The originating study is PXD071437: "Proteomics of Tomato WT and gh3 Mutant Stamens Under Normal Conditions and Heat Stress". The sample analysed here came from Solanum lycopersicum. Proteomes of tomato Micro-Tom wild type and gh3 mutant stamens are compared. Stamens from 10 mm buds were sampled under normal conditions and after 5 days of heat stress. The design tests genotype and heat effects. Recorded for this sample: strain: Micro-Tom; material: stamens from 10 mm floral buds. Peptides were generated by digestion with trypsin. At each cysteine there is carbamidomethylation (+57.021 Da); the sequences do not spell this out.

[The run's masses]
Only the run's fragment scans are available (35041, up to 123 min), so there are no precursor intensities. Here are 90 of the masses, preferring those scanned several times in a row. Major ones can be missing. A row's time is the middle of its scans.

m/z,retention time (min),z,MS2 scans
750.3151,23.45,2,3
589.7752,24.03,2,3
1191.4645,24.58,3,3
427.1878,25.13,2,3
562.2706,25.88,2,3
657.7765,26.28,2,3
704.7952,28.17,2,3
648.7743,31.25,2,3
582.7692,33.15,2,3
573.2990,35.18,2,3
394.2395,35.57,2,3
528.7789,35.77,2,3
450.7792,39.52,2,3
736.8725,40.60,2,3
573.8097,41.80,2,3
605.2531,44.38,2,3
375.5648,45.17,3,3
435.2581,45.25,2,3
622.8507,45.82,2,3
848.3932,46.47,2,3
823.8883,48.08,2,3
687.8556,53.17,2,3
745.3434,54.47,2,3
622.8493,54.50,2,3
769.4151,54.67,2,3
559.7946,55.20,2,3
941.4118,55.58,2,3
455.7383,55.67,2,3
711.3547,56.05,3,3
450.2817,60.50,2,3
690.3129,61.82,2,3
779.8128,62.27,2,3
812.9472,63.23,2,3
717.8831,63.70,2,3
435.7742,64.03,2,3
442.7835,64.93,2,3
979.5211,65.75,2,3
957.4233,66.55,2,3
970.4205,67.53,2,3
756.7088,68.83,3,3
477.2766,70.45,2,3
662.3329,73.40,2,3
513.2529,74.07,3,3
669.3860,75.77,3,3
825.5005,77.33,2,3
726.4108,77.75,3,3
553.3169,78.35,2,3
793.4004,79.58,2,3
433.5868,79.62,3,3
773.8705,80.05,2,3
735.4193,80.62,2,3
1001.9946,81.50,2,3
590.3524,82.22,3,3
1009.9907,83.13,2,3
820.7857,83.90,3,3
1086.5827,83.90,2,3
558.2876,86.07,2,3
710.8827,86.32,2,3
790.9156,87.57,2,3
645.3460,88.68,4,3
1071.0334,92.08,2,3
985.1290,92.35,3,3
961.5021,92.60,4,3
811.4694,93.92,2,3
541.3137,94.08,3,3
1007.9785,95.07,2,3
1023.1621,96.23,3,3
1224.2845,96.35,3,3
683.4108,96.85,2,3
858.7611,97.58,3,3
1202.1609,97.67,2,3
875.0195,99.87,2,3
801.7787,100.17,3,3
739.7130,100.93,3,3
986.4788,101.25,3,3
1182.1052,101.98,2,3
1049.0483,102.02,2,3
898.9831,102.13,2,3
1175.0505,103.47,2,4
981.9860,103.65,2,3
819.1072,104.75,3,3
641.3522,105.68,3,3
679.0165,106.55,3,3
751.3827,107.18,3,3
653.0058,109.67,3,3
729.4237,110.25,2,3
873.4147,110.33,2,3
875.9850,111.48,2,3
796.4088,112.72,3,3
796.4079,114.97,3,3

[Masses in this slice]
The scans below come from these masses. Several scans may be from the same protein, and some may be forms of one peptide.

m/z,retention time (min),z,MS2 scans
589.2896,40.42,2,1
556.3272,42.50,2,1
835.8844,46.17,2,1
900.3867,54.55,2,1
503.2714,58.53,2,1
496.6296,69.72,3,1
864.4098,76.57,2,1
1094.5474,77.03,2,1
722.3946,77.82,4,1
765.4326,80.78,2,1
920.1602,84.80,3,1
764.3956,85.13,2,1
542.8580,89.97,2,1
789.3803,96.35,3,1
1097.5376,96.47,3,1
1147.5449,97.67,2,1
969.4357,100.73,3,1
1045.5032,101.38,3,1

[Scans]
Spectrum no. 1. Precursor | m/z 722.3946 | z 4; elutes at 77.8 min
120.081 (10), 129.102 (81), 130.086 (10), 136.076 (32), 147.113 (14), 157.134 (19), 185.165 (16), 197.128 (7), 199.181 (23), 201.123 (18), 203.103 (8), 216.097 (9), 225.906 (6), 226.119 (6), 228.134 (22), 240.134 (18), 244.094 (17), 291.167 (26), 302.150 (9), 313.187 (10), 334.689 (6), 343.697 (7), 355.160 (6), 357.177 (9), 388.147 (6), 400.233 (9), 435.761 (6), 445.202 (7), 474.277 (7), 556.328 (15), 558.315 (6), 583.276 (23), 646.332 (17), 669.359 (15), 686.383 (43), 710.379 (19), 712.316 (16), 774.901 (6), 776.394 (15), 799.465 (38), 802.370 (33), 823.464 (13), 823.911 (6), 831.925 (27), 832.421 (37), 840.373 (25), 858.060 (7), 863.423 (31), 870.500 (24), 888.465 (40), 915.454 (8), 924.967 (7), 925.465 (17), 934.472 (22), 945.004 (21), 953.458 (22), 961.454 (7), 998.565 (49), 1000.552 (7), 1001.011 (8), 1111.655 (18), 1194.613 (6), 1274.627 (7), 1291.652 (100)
Proposed peptide: KLTQSQLAQLINEKPQIIQEYESGK
Probability: 0.99
Source protein: HTH cro/C1-type domain-containing protein (A0A3Q7J670)
Fragment assignments:
129.102,y1-H2O
130.086,y1-NH3
136.076,imm Y
147.113,y1
216.097,internal-QS
226.119,internal-PQ
228.134,internal-IN
244.094,internal-NE
291.167,y3
313.187,internal-QLA
334.689,b6-H2O^2
343.697,b6^2
357.177,internal-INE
400.233,b7^2
435.761,b8^2
445.202,internal-TQSQ
556.328,b10^2
583.276,y5
646.332,y11^2
669.359,b6-NH3
686.383,b6
710.379,y12^2
712.316,y6
774.901,y13^2
799.465,b7
831.925,y14^2
832.421,y14^2 isotope
840.373,y7
870.500,b8
888.465,y15^2
945.004,y16^2
953.458,y8
998.565,b9
1111.655,b10
1194.613,y10
1274.627,y11-NH3
1291.652,y11

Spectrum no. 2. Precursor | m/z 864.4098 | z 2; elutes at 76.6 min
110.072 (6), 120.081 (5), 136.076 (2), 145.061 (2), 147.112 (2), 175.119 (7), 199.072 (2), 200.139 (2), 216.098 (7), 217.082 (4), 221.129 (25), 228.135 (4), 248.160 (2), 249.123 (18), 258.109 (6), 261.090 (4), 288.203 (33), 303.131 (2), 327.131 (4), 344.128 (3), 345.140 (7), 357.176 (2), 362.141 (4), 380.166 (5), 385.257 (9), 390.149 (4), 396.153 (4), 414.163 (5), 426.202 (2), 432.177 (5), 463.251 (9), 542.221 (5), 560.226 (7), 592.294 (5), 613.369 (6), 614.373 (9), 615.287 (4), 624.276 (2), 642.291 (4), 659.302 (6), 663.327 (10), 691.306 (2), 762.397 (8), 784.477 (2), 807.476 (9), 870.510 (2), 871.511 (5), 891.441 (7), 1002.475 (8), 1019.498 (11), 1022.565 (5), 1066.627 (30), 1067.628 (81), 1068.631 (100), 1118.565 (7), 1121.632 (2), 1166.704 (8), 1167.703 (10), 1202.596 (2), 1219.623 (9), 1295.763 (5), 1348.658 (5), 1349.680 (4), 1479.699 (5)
Proposed peptide: TFMETVQEVAESQTK
Probability: 0.99
Source protein: RanBD1 domain-containing protein (A0A3Q7H113)
Fragment assignments:
120.081,imm F
147.112,y1
221.129,a2
248.160,y2
249.123,b2
327.131,internal-ESQ-H2O
344.128,internal-MET-H2O
345.140,internal-ESQ
357.176,internal-VQE
362.141,internal-MET
380.166,b3
463.251,y4
592.294,y5
663.327,y6
691.306,b6-H2O
762.397,y7
891.441,y8
1002.475,y9-NH3
1019.498,y9
1118.565,y10
1202.596,y11-NH3
1219.623,y11
1348.658,y12
1479.699,y13

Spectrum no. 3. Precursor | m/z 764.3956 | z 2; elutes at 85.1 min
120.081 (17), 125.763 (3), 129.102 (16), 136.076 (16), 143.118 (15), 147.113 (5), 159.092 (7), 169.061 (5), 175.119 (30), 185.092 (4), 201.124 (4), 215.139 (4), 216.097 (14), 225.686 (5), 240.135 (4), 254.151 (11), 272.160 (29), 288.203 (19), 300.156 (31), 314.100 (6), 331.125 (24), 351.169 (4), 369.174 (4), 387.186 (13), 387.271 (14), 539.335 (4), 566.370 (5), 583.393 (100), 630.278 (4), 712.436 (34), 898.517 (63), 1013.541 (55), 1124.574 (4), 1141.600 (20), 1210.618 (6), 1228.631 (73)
Proposed peptide: [Acetyl]-SGISQDWEPVVIR
Probability: 0.99
Source protein: HTH cro/C1-type domain-containing protein (A0A3Q7J670)
Fragment assignments:
159.092,imm W
169.061,b2-H2O
175.119,y1
201.124,internal-IS
216.097,internal-SQ
272.160,a3
288.203,y2
300.156,b3
331.125,internal-SQD
369.174,b4-H2O
387.186,b4
387.271,y3
566.370,y5-NH3
583.393,y5
630.278,b6
712.436,y6
898.517,y7
1013.541,y8
1124.574,y9-NH3
1141.600,y9
1210.618,y10-H2O
1228.631,y10

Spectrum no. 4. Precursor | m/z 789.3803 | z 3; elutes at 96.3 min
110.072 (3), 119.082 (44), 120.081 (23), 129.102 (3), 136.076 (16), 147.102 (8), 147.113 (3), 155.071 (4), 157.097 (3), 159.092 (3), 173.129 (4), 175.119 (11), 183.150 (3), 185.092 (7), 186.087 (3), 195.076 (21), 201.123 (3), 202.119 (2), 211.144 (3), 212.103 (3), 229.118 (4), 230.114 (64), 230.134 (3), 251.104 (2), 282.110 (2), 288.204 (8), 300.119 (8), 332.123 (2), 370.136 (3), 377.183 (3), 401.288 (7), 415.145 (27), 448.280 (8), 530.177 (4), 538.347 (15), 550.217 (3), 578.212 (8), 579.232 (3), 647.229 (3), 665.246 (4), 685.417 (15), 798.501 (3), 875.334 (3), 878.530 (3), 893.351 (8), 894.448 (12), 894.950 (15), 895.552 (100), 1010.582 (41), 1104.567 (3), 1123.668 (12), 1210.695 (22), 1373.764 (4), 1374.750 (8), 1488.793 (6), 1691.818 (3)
Proposed peptide: TQFSDPSDDYSIDPIFHILR
Probability: 0.99
Source protein: Oligosaccharyltransferase complex subunit (LOC101264006, A0A3Q7GDJ1)
Fragment assignments:
110.072,imm H
120.081,imm F
136.076,imm Y
157.097,internal-PS-CO
173.129,internal-SI-CO
175.119,y1
183.150,internal-PI-CO
185.092,internal-PS
201.123,internal-SI
202.119,a2
211.144,internal-PI
212.103,b2-H2O
229.118,internal-ID
230.114,b2
251.104,internal-YS
282.110,internal-SDP-H2O
288.204,y2
300.119,internal-SDP
377.183,b3
401.288,y3
415.145,internal-DPSD
448.280,y7^2
538.347,y4
578.212,internal-PSDDY
665.246,internal-PSDDYS
685.417,y5
798.501,y6
878.530,y7-NH3
894.448,y15^2
894.950,y15^2 isotope
895.552,y7
1010.582,y8
1123.668,y9
1210.695,y10
1373.764,y11
1488.793,y12

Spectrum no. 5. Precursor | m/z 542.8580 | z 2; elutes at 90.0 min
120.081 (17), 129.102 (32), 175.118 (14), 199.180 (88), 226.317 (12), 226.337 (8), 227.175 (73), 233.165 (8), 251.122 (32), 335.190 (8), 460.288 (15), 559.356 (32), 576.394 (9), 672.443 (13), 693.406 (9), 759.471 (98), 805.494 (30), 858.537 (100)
Proposed peptide: LLVSLVTALR
Probability: 0.99
Source protein: Annexin (p34, A0A3Q7GMD9)
Fragment assignments:
175.118,y1
199.180,a2
227.175,b2
460.288,y4
559.356,y5
672.443,y6
759.471,y7
858.537,y8

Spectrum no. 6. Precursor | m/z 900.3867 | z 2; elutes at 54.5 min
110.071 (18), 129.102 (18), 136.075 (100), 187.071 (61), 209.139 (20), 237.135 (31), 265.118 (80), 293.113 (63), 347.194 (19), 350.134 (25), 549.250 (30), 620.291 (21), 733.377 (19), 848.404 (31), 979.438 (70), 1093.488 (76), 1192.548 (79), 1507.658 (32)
Proposed peptide: YEGEEVNMDLASDEAK
Probability: 0.99
Source protein: Annexin (p34, A0A3Q7GMD9)
Fragment assignments:
129.102,y1-H2O
136.075,imm Y
187.071,internal-EG
265.118,a2
293.113,b2
347.194,y3
350.134,b3
549.250,y5
620.291,y6
733.377,y7
848.404,y8
979.438,y9
1093.488,y10
1192.548,y11
1507.658,y14

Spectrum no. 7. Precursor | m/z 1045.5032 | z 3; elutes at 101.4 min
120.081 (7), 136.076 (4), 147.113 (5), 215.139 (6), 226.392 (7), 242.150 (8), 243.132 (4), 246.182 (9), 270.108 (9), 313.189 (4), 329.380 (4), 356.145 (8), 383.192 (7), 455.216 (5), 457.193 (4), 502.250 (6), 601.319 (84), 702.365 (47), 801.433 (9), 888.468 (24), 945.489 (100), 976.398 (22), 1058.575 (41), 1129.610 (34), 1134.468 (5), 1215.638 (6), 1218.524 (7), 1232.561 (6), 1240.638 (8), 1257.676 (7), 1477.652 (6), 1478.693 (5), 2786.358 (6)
Proposed peptide: FDENGDGQISATELGETLQALGSVTPEEVK
Probability: 0.90
Source protein: EF-hand domain-containing protein (LOC101252843, A0A3Q7F0Y7)
Fragment assignments:
120.081,imm F
147.113,y1
215.139,internal-TL
242.150,internal-QI
243.132,internal-EL
246.182,y2
313.189,internal-LQA
356.145,internal-PEE
455.216,internal-PEEV
457.193,internal-TPEE
601.319,y5
702.365,y6
801.433,y7
888.468,y8
945.489,y9
976.398,b9
1058.575,y10
1129.610,y11
1134.468,b11
1240.638,y12-NH3
1257.676,y12
1477.652,b14

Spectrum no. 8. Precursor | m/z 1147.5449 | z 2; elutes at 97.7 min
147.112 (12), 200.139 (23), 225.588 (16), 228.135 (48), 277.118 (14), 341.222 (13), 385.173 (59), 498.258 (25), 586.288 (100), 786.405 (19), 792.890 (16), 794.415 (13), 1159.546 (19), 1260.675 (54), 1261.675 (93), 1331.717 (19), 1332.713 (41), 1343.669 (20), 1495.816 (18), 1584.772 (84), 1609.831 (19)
Proposed peptide: unidentified

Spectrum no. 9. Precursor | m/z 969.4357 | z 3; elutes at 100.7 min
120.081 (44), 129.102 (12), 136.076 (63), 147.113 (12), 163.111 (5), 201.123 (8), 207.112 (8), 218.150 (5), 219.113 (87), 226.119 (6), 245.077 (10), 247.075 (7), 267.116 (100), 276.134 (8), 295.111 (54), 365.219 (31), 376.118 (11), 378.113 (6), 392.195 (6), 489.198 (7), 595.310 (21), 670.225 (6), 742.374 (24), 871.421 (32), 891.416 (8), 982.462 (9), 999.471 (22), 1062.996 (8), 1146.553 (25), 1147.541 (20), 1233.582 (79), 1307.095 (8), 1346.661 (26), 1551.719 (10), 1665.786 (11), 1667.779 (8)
Proposed peptide: YMMDEIDTNKDGFISFQEFTEFAK
Probability: 0.99
Source protein: EF-hand domain-containing protein (LOC101252843, A0A3Q7F0Y7)
Fragment assignments:
120.081,imm F
129.102,y1-H2O
136.076,imm Y
147.113,y1
201.123,y2-NH3
218.150,y2
219.113,internal-FA
245.077,internal-DE
247.075,internal-MD
267.116,a2
276.134,internal-FQ
295.111,b2
365.219,y3
376.118,internal-MDE
378.113,internal-MMD
489.198,internal-MDEI
595.310,y5
670.225,b5
742.374,y6
871.421,y7
982.462,y8-NH3
999.471,y8
1146.553,y9
1233.582,y10
1346.661,y11
1665.786,y14

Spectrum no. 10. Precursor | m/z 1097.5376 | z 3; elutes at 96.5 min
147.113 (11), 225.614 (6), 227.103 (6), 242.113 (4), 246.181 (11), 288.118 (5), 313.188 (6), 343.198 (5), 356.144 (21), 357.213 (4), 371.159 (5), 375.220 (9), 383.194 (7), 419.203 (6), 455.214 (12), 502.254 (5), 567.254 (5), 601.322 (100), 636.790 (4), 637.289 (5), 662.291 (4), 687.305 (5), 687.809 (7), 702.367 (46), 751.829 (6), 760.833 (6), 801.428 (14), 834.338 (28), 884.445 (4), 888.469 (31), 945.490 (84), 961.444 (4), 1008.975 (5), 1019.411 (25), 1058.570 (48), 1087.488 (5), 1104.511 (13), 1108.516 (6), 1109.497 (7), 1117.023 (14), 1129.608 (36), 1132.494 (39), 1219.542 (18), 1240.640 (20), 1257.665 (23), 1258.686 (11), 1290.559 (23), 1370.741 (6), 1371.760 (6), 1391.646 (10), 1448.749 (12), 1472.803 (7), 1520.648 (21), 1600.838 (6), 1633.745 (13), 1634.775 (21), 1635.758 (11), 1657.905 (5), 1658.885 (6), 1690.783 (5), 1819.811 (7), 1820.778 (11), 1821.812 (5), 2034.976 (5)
Relative to scan 7, this peptide measures about 156.10 Da heavier. The peaks in common include scan 7's y5, y6, y7, y8, y9, y10, y11 and y12. Moved by the same mass: scan 7's b9 to 1132.494 (b10 here), b11 to 1290.559 (b12 here), b14 to 1633.745 (b15 here).
Proposed peptide: RFDENGDGQISATELGETLQALGSVTPEEVK
Probability: 0.99
Source protein: EF-hand domain-containing protein (LOC101252843, A0A3Q7F0Y7)
Fragment assignments:
147.113,y1
227.103,internal-PE
246.181,y2
288.118,internal-GET
313.188,internal-LQA
343.198,internal-TLQ
356.144,internal-PEE
357.213,y3-H2O
375.220,y3
419.203,b3
455.214,internal-PEEV
601.322,y5
636.790,b12-H2O^2
637.289,b12-H2O^2 isotope
662.291,b5
687.305,b13-H2O^2
687.809,b13-NH3^2
702.367,y6
751.829,b14-H2O^2
760.833,b14^2
801.428,y7
834.338,b7
888.469,y8
945.490,y9
1008.975,b19-NH3^2
1019.411,b9
1058.570,y10
1104.511,a10
1108.516,b21-NH3^2
1117.023,b21^2
1129.608,y11
1132.494,b10
1219.542,b11
1240.640,y12-NH3
1257.665,y12
1290.559,b12
1370.741,y13
1520.648,b14
1600.838,y15
1633.745,b15
1690.783,b16
1819.811,b17

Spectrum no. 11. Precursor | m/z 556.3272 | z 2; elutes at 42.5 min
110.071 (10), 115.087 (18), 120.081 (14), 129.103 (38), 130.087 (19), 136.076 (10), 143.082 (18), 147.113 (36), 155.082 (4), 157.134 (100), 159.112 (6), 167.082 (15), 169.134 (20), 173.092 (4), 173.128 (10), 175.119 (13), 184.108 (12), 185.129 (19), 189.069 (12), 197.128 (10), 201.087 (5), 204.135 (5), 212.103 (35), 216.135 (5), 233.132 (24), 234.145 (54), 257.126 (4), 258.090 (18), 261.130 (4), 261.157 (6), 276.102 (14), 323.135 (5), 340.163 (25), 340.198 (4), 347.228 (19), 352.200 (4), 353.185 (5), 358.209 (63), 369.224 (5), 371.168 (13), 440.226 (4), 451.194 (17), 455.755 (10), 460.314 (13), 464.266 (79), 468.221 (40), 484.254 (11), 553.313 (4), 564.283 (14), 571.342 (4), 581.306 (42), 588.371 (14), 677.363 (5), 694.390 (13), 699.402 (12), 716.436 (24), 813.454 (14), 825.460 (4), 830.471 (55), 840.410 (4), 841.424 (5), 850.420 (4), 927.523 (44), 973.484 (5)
Proposed peptide: AIPNQQIISK
Probability: 0.99
Source protein: HTH cro/C1-type domain-containing protein (A0A3Q7J670)
Fragment assignments:
129.103,y1-H2O
130.087,y1-NH3
147.113,y1
157.134,a2
184.108,internal-PN-CO
185.129,b2
212.103,internal-PN
216.135,y2-H2O
234.145,y2
257.126,internal-QQ
340.163,internal-PNQ
347.228,y3
371.168,internal-NQQ
455.755,y8-NH3^2
460.314,y4
464.266,y8^2
468.221,internal-PNQQ
484.254,internal-NQQI
571.342,y5-NH3
581.306,internal-PNQQI
588.371,y5
694.390,internal-PNQQII
699.402,y6-NH3
716.436,y6
813.454,y7-NH3
830.471,y7
927.523,y8

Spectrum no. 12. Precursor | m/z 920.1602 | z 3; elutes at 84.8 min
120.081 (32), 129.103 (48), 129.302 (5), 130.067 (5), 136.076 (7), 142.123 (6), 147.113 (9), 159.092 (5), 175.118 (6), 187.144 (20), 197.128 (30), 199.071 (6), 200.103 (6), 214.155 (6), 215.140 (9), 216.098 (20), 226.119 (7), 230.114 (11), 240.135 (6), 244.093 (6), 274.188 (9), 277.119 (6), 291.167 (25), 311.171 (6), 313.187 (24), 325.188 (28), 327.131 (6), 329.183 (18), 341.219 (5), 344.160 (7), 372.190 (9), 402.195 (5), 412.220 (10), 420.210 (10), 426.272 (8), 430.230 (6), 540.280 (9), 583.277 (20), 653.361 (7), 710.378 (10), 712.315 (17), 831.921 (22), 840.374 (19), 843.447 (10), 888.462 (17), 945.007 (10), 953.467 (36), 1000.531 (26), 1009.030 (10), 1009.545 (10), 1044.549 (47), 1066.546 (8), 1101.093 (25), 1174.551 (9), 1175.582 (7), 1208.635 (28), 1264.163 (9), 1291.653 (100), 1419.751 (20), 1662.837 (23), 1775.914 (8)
Relative to scan 1, the neutral mass is about 128.09 Da lighter. Recurring here: scan 1's y6, y7, y8, y11, y12^2, y14^2, y15^2 and y16^2. Shifted by that mass: that scan's y10 to 1066.546 (y9 here).
Proposed peptide: LTQSQLAQLINEKPQIIQEYESGK
Probability: 0.99
Source protein: HTH cro/C1-type domain-containing protein (A0A3Q7J670)
Fragment assignments:
129.103,y1-H2O
136.076,imm Y
147.113,y1
187.144,a2
197.128,b2-H2O
200.103,internal-AQ
215.140,b2
216.098,internal-QS
226.119,internal-PQ
230.114,internal-TQ
244.093,internal-NE
291.167,y3
311.171,internal-SQL-H2O
313.187,internal-QLA
325.188,b3-H2O
329.183,internal-SQL
341.219,internal-LIN
372.190,internal-NEK
402.195,y4-H2O
412.220,b4-H2O
420.210,y4
426.272,internal-LAQL
430.230,b4
540.280,b5-H2O
583.277,y5
653.361,b6-H2O
710.378,y12^2
712.315,y6
831.921,y14^2
840.374,y7
888.462,y15^2
945.007,y16^2
953.467,y8
1009.030,y17^2
1044.549,y18^2
1066.546,y9
1101.093,y19^2
1208.635,y21^2
1264.163,y22-NH3^2
1291.653,y11
1419.751,y12
1662.837,y14
1775.914,y15

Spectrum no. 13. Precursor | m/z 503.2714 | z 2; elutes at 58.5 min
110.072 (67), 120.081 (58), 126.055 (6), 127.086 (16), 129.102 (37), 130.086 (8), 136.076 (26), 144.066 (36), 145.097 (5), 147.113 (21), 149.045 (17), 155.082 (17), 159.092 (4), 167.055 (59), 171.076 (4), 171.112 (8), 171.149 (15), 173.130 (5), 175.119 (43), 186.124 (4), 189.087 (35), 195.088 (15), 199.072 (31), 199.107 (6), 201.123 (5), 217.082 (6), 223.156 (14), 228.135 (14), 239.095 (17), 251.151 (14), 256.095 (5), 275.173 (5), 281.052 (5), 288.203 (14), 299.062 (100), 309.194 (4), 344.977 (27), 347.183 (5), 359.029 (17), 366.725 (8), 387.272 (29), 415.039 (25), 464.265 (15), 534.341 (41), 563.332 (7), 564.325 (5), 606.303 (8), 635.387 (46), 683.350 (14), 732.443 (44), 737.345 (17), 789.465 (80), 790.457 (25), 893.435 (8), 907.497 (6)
Proposed peptide: DTGPTFVIR
Probability: 0.99
Source protein: Agmatine deiminase (A0A3Q7JVH2)
Fragment assignments:
120.081,imm F
175.119,y1
189.087,a2
199.072,b2-H2O
217.082,b2
256.095,b3-H2O
288.203,y2
309.194,y5-H2O^2
366.725,y6^2
387.272,y3
534.341,y4
635.387,y5
732.443,y6
789.465,y7

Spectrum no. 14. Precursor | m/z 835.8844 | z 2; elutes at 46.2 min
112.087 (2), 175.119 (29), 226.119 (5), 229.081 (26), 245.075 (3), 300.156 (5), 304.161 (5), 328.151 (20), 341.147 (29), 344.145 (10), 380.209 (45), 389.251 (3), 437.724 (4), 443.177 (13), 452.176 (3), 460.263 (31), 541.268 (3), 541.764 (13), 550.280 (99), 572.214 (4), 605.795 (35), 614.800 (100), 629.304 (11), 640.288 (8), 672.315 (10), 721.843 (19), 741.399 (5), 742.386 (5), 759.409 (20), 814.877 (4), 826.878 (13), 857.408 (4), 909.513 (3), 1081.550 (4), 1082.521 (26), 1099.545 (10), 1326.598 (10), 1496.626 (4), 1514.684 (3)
Proposed peptide: [Acetyl]-GEVDEPQDIADRER
Probability: 0.99
Source protein: EF-hand domain-containing protein (LOC101252843, A0A3Q7F0Y7)
Fragment assignments:
112.087,imm R-NH3
175.119,y1
226.119,internal-PQ
229.081,b2
245.075,internal-DE
300.156,a3
304.161,y2
328.151,b3
341.147,internal-PQD
344.145,internal-EVD
437.724,y7^2
443.177,b4
460.263,y3
541.268,y9-H2O^2
541.764,y9-NH3^2
550.280,y9^2
572.214,b5
605.795,y10-H2O^2
614.800,y10^2
629.304,y5-NH3
672.315,y11^2
721.843,y12^2
741.399,y6-H2O
742.386,y6-NH3
759.409,y6
826.878,precursor-H2O^2
857.408,y7-NH3
1081.550,y9-H2O
1082.521,y9-NH3
1099.545,y9
1326.598,y11-NH3
1496.626,b13

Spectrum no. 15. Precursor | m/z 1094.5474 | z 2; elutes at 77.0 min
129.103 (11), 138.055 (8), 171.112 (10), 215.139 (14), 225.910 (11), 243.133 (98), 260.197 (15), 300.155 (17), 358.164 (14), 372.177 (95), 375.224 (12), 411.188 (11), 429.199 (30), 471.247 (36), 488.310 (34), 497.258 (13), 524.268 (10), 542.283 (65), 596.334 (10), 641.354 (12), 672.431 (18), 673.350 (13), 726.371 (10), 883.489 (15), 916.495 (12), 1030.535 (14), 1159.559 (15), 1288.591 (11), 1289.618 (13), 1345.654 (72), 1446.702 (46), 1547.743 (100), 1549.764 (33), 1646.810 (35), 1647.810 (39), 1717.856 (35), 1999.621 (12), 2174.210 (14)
Proposed peptide: LEEVAVTTGEENEDAILDLK
Probability: 0.99
Source protein: RanBD1 domain-containing protein (A0A3Q7H113)
Fragment assignments:
129.103,y1-H2O
171.112,internal-VA
215.139,a2
243.133,b2
260.197,y2
300.155,internal-EVA
358.164,internal-EEV
372.177,b3
375.224,y3
429.199,internal-EEVA
471.247,b4
488.310,y4
524.268,b5-H2O
542.283,b5
641.354,b6
672.431,y6
916.495,y8
1030.535,y9
1345.654,y12
1446.702,y13
1547.743,y14
1646.810,y15
1647.810,y15 isotope
1717.856,y16

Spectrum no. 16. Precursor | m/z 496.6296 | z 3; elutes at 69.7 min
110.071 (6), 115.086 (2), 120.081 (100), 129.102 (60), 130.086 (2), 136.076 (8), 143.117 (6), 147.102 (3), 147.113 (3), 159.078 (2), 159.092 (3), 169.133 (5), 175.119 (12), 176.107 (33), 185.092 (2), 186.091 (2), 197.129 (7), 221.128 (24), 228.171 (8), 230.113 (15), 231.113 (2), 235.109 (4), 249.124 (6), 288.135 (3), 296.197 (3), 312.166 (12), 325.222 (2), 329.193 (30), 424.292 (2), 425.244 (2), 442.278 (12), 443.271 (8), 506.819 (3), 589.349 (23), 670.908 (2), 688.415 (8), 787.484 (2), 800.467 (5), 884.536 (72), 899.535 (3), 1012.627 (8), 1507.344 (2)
Proposed peptide: FTGAVKPVVFLPGR
Probability: 0.99
Source protein: Oligosaccharyltransferase complex subunit (LOC101264006, A0A3Q7GDJ1)
Fragment assignments:
120.081,imm F
159.078,internal-TG
169.133,internal-PV-CO
175.119,y1
197.129,internal-PV
221.128,a2
228.171,internal-VK
230.113,internal-TGA
231.113,b2-H2O
249.124,b2
288.135,b3-H2O
296.197,internal-PVV
312.166,y3-NH3
325.222,internal-VKP
329.193,y3
424.292,internal-VKPV
442.278,y4
506.819,y9^2
589.349,y5
670.908,y13^2
688.415,y6
787.484,y7
800.467,b8
884.536,y8
899.535,b9
1012.627,y9

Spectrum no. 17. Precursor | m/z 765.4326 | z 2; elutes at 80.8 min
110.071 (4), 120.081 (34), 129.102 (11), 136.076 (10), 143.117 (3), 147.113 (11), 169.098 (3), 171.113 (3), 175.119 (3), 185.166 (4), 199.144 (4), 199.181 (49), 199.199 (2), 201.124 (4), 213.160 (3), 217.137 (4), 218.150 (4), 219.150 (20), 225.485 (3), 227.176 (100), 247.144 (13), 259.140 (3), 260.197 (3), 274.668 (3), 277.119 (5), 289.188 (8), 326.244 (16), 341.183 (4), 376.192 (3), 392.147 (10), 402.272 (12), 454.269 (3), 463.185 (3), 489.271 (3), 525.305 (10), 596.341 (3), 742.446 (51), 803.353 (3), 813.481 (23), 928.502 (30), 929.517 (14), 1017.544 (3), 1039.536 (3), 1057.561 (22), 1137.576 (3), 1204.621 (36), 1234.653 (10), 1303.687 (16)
Proposed peptide: ILVFEDAPSGVLAAK
Probability: 0.99
Source protein: glycerol-1-phosphatase (A0A3Q7IHY6)
Fragment assignments:
120.081,imm F
129.102,y1-H2O
147.113,y1
169.098,internal-AP
185.166,internal-LV-CO
199.181,a2
201.124,y2-NH3
213.160,internal-LV
218.150,y2
219.150,internal-VF-CO
227.176,b2
247.144,internal-VF
277.119,internal-FE
289.188,y3
326.244,b3
341.183,internal-PSGV
392.147,internal-FED
402.272,y4
454.269,internal-PSGVL
463.185,internal-FEDA
489.271,internal-LVFE
525.305,internal-PSGVLA
742.446,y8
813.481,y9
928.502,y10
1039.536,y11-H2O
1057.561,y11
1204.621,y12
1303.687,y13

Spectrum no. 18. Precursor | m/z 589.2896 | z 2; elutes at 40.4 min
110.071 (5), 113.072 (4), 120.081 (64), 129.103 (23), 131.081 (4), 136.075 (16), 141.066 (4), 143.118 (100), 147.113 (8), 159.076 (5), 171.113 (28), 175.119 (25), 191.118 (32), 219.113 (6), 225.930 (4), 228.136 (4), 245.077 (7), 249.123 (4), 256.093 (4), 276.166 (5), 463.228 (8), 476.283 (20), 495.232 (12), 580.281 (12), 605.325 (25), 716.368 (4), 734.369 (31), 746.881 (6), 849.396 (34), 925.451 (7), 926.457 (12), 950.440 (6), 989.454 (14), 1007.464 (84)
Proposed peptide: GIGTDEESLTR
Probability: 0.99
Source protein: Annexin (p34, A0A3Q7GMD9)
Fragment assignments:
131.081,internal-GT-CO
141.066,internal-GT-H2O
143.118,a2
159.076,internal-GT
171.113,b2
175.119,y1
228.136,b3
245.077,internal-DE
276.166,y2
476.283,y4
495.232,y9-H2O^2
580.281,precursor-H2O^2
605.325,y5
734.369,y6
849.396,y7
950.440,y8
989.454,y9-H2O
1007.464,y9

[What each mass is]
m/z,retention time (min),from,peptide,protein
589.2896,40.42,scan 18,GIGTDEESLTR,p34
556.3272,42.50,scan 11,AIPNQQIISK,HTH cro/C1-type domain-containing protein (A0A3Q7J670)
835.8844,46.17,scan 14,[Acetyl]-GEVDEPQDIADRER,EF-hand domain-containing protein (A0A3Q7F0Y7)
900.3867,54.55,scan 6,YEGEEVNMDLASDEAK,p34
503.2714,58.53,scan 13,DTGPTFVIR,Agmatine deiminase (A0A3Q7JVH2)
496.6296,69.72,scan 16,FTGAVKPVVFLPGR,Oligosaccharyltransferase complex subunit (A0A3Q7GDJ1)
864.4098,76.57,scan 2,TFMETVQEVAESQTK,RanBD1 domain-containing protein (A0A3Q7H113)
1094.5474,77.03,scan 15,LEEVAVTTGEENEDAILDLK,RanBD1 domain-containing protein (A0A3Q7H113)
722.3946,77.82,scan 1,KLTQSQLAQLINEKPQIIQEYESGK,HTH cro/C1-type domain-containing protein (A0A3Q7J670)
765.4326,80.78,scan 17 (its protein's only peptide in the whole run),ILVFEDAPSGVLAAK,glycerol-1-phosphatase (A0A3Q7IHY6) (rests on one peptide)
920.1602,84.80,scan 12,LTQSQLAQLINEKPQIIQEYESGK,HTH cro/C1-type domain-containing protein (A0A3Q7J670)
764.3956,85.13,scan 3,[Acetyl]-SGISQDWEPVVIR,HTH cro/C1-type domain-containing protein (A0A3Q7J670)
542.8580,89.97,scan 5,LLVSLVTALR,p34
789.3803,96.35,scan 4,TQFSDPSDDYSIDPIFHILR,Oligosaccharyltransferase complex subunit (A0A3Q7GDJ1)
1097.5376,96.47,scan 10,RFDENGDGQISATELGETLQALGSVTPEEVK,EF-hand domain-containing protein (A0A3Q7F0Y7)
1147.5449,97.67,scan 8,no label,-
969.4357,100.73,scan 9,YMMDEIDTNKDGFISFQEFTEFAK,EF-hand domain-containing protein (A0A3Q7F0Y7)
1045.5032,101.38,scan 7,FDENGDGQISATELGETLQALGSVTPEEVK,EF-hand domain-containing protein (A0A3Q7F0Y7)

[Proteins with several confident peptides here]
- Scans 1, 3, 11 and 12: 4 peptides of HTH cro/C1-type domain-containing protein (A0A3Q7J670). These scans cover residues 2-14 and 105-139 of its 152 residues.
- Scans 2 and 15: 2 peptides of RanBD1 domain-containing protein (A0A3Q7H113). These scans cover residues 296-315 and 410-424 of its 473 residues.
- Scans 4 and 16: 2 peptides of Oligosaccharyltransferase complex subunit (LOC101264006, A0A3Q7GDJ1). These scans cover residues 16-35 and 95-108 of its 178 residues.
- Scans 5, 6 and 18: 3 peptides of Annexin (p34, A0A3Q7GMD9). These scans cover residues 148-173 and 256-266 of its 316 residues.
- Scans 7, 9, 10 and 14: 4 peptides of EF-hand domain-containing protein (LOC101252843, A0A3Q7F0Y7). These scans cover residues 2-15 and 19-73 of its 86 residues.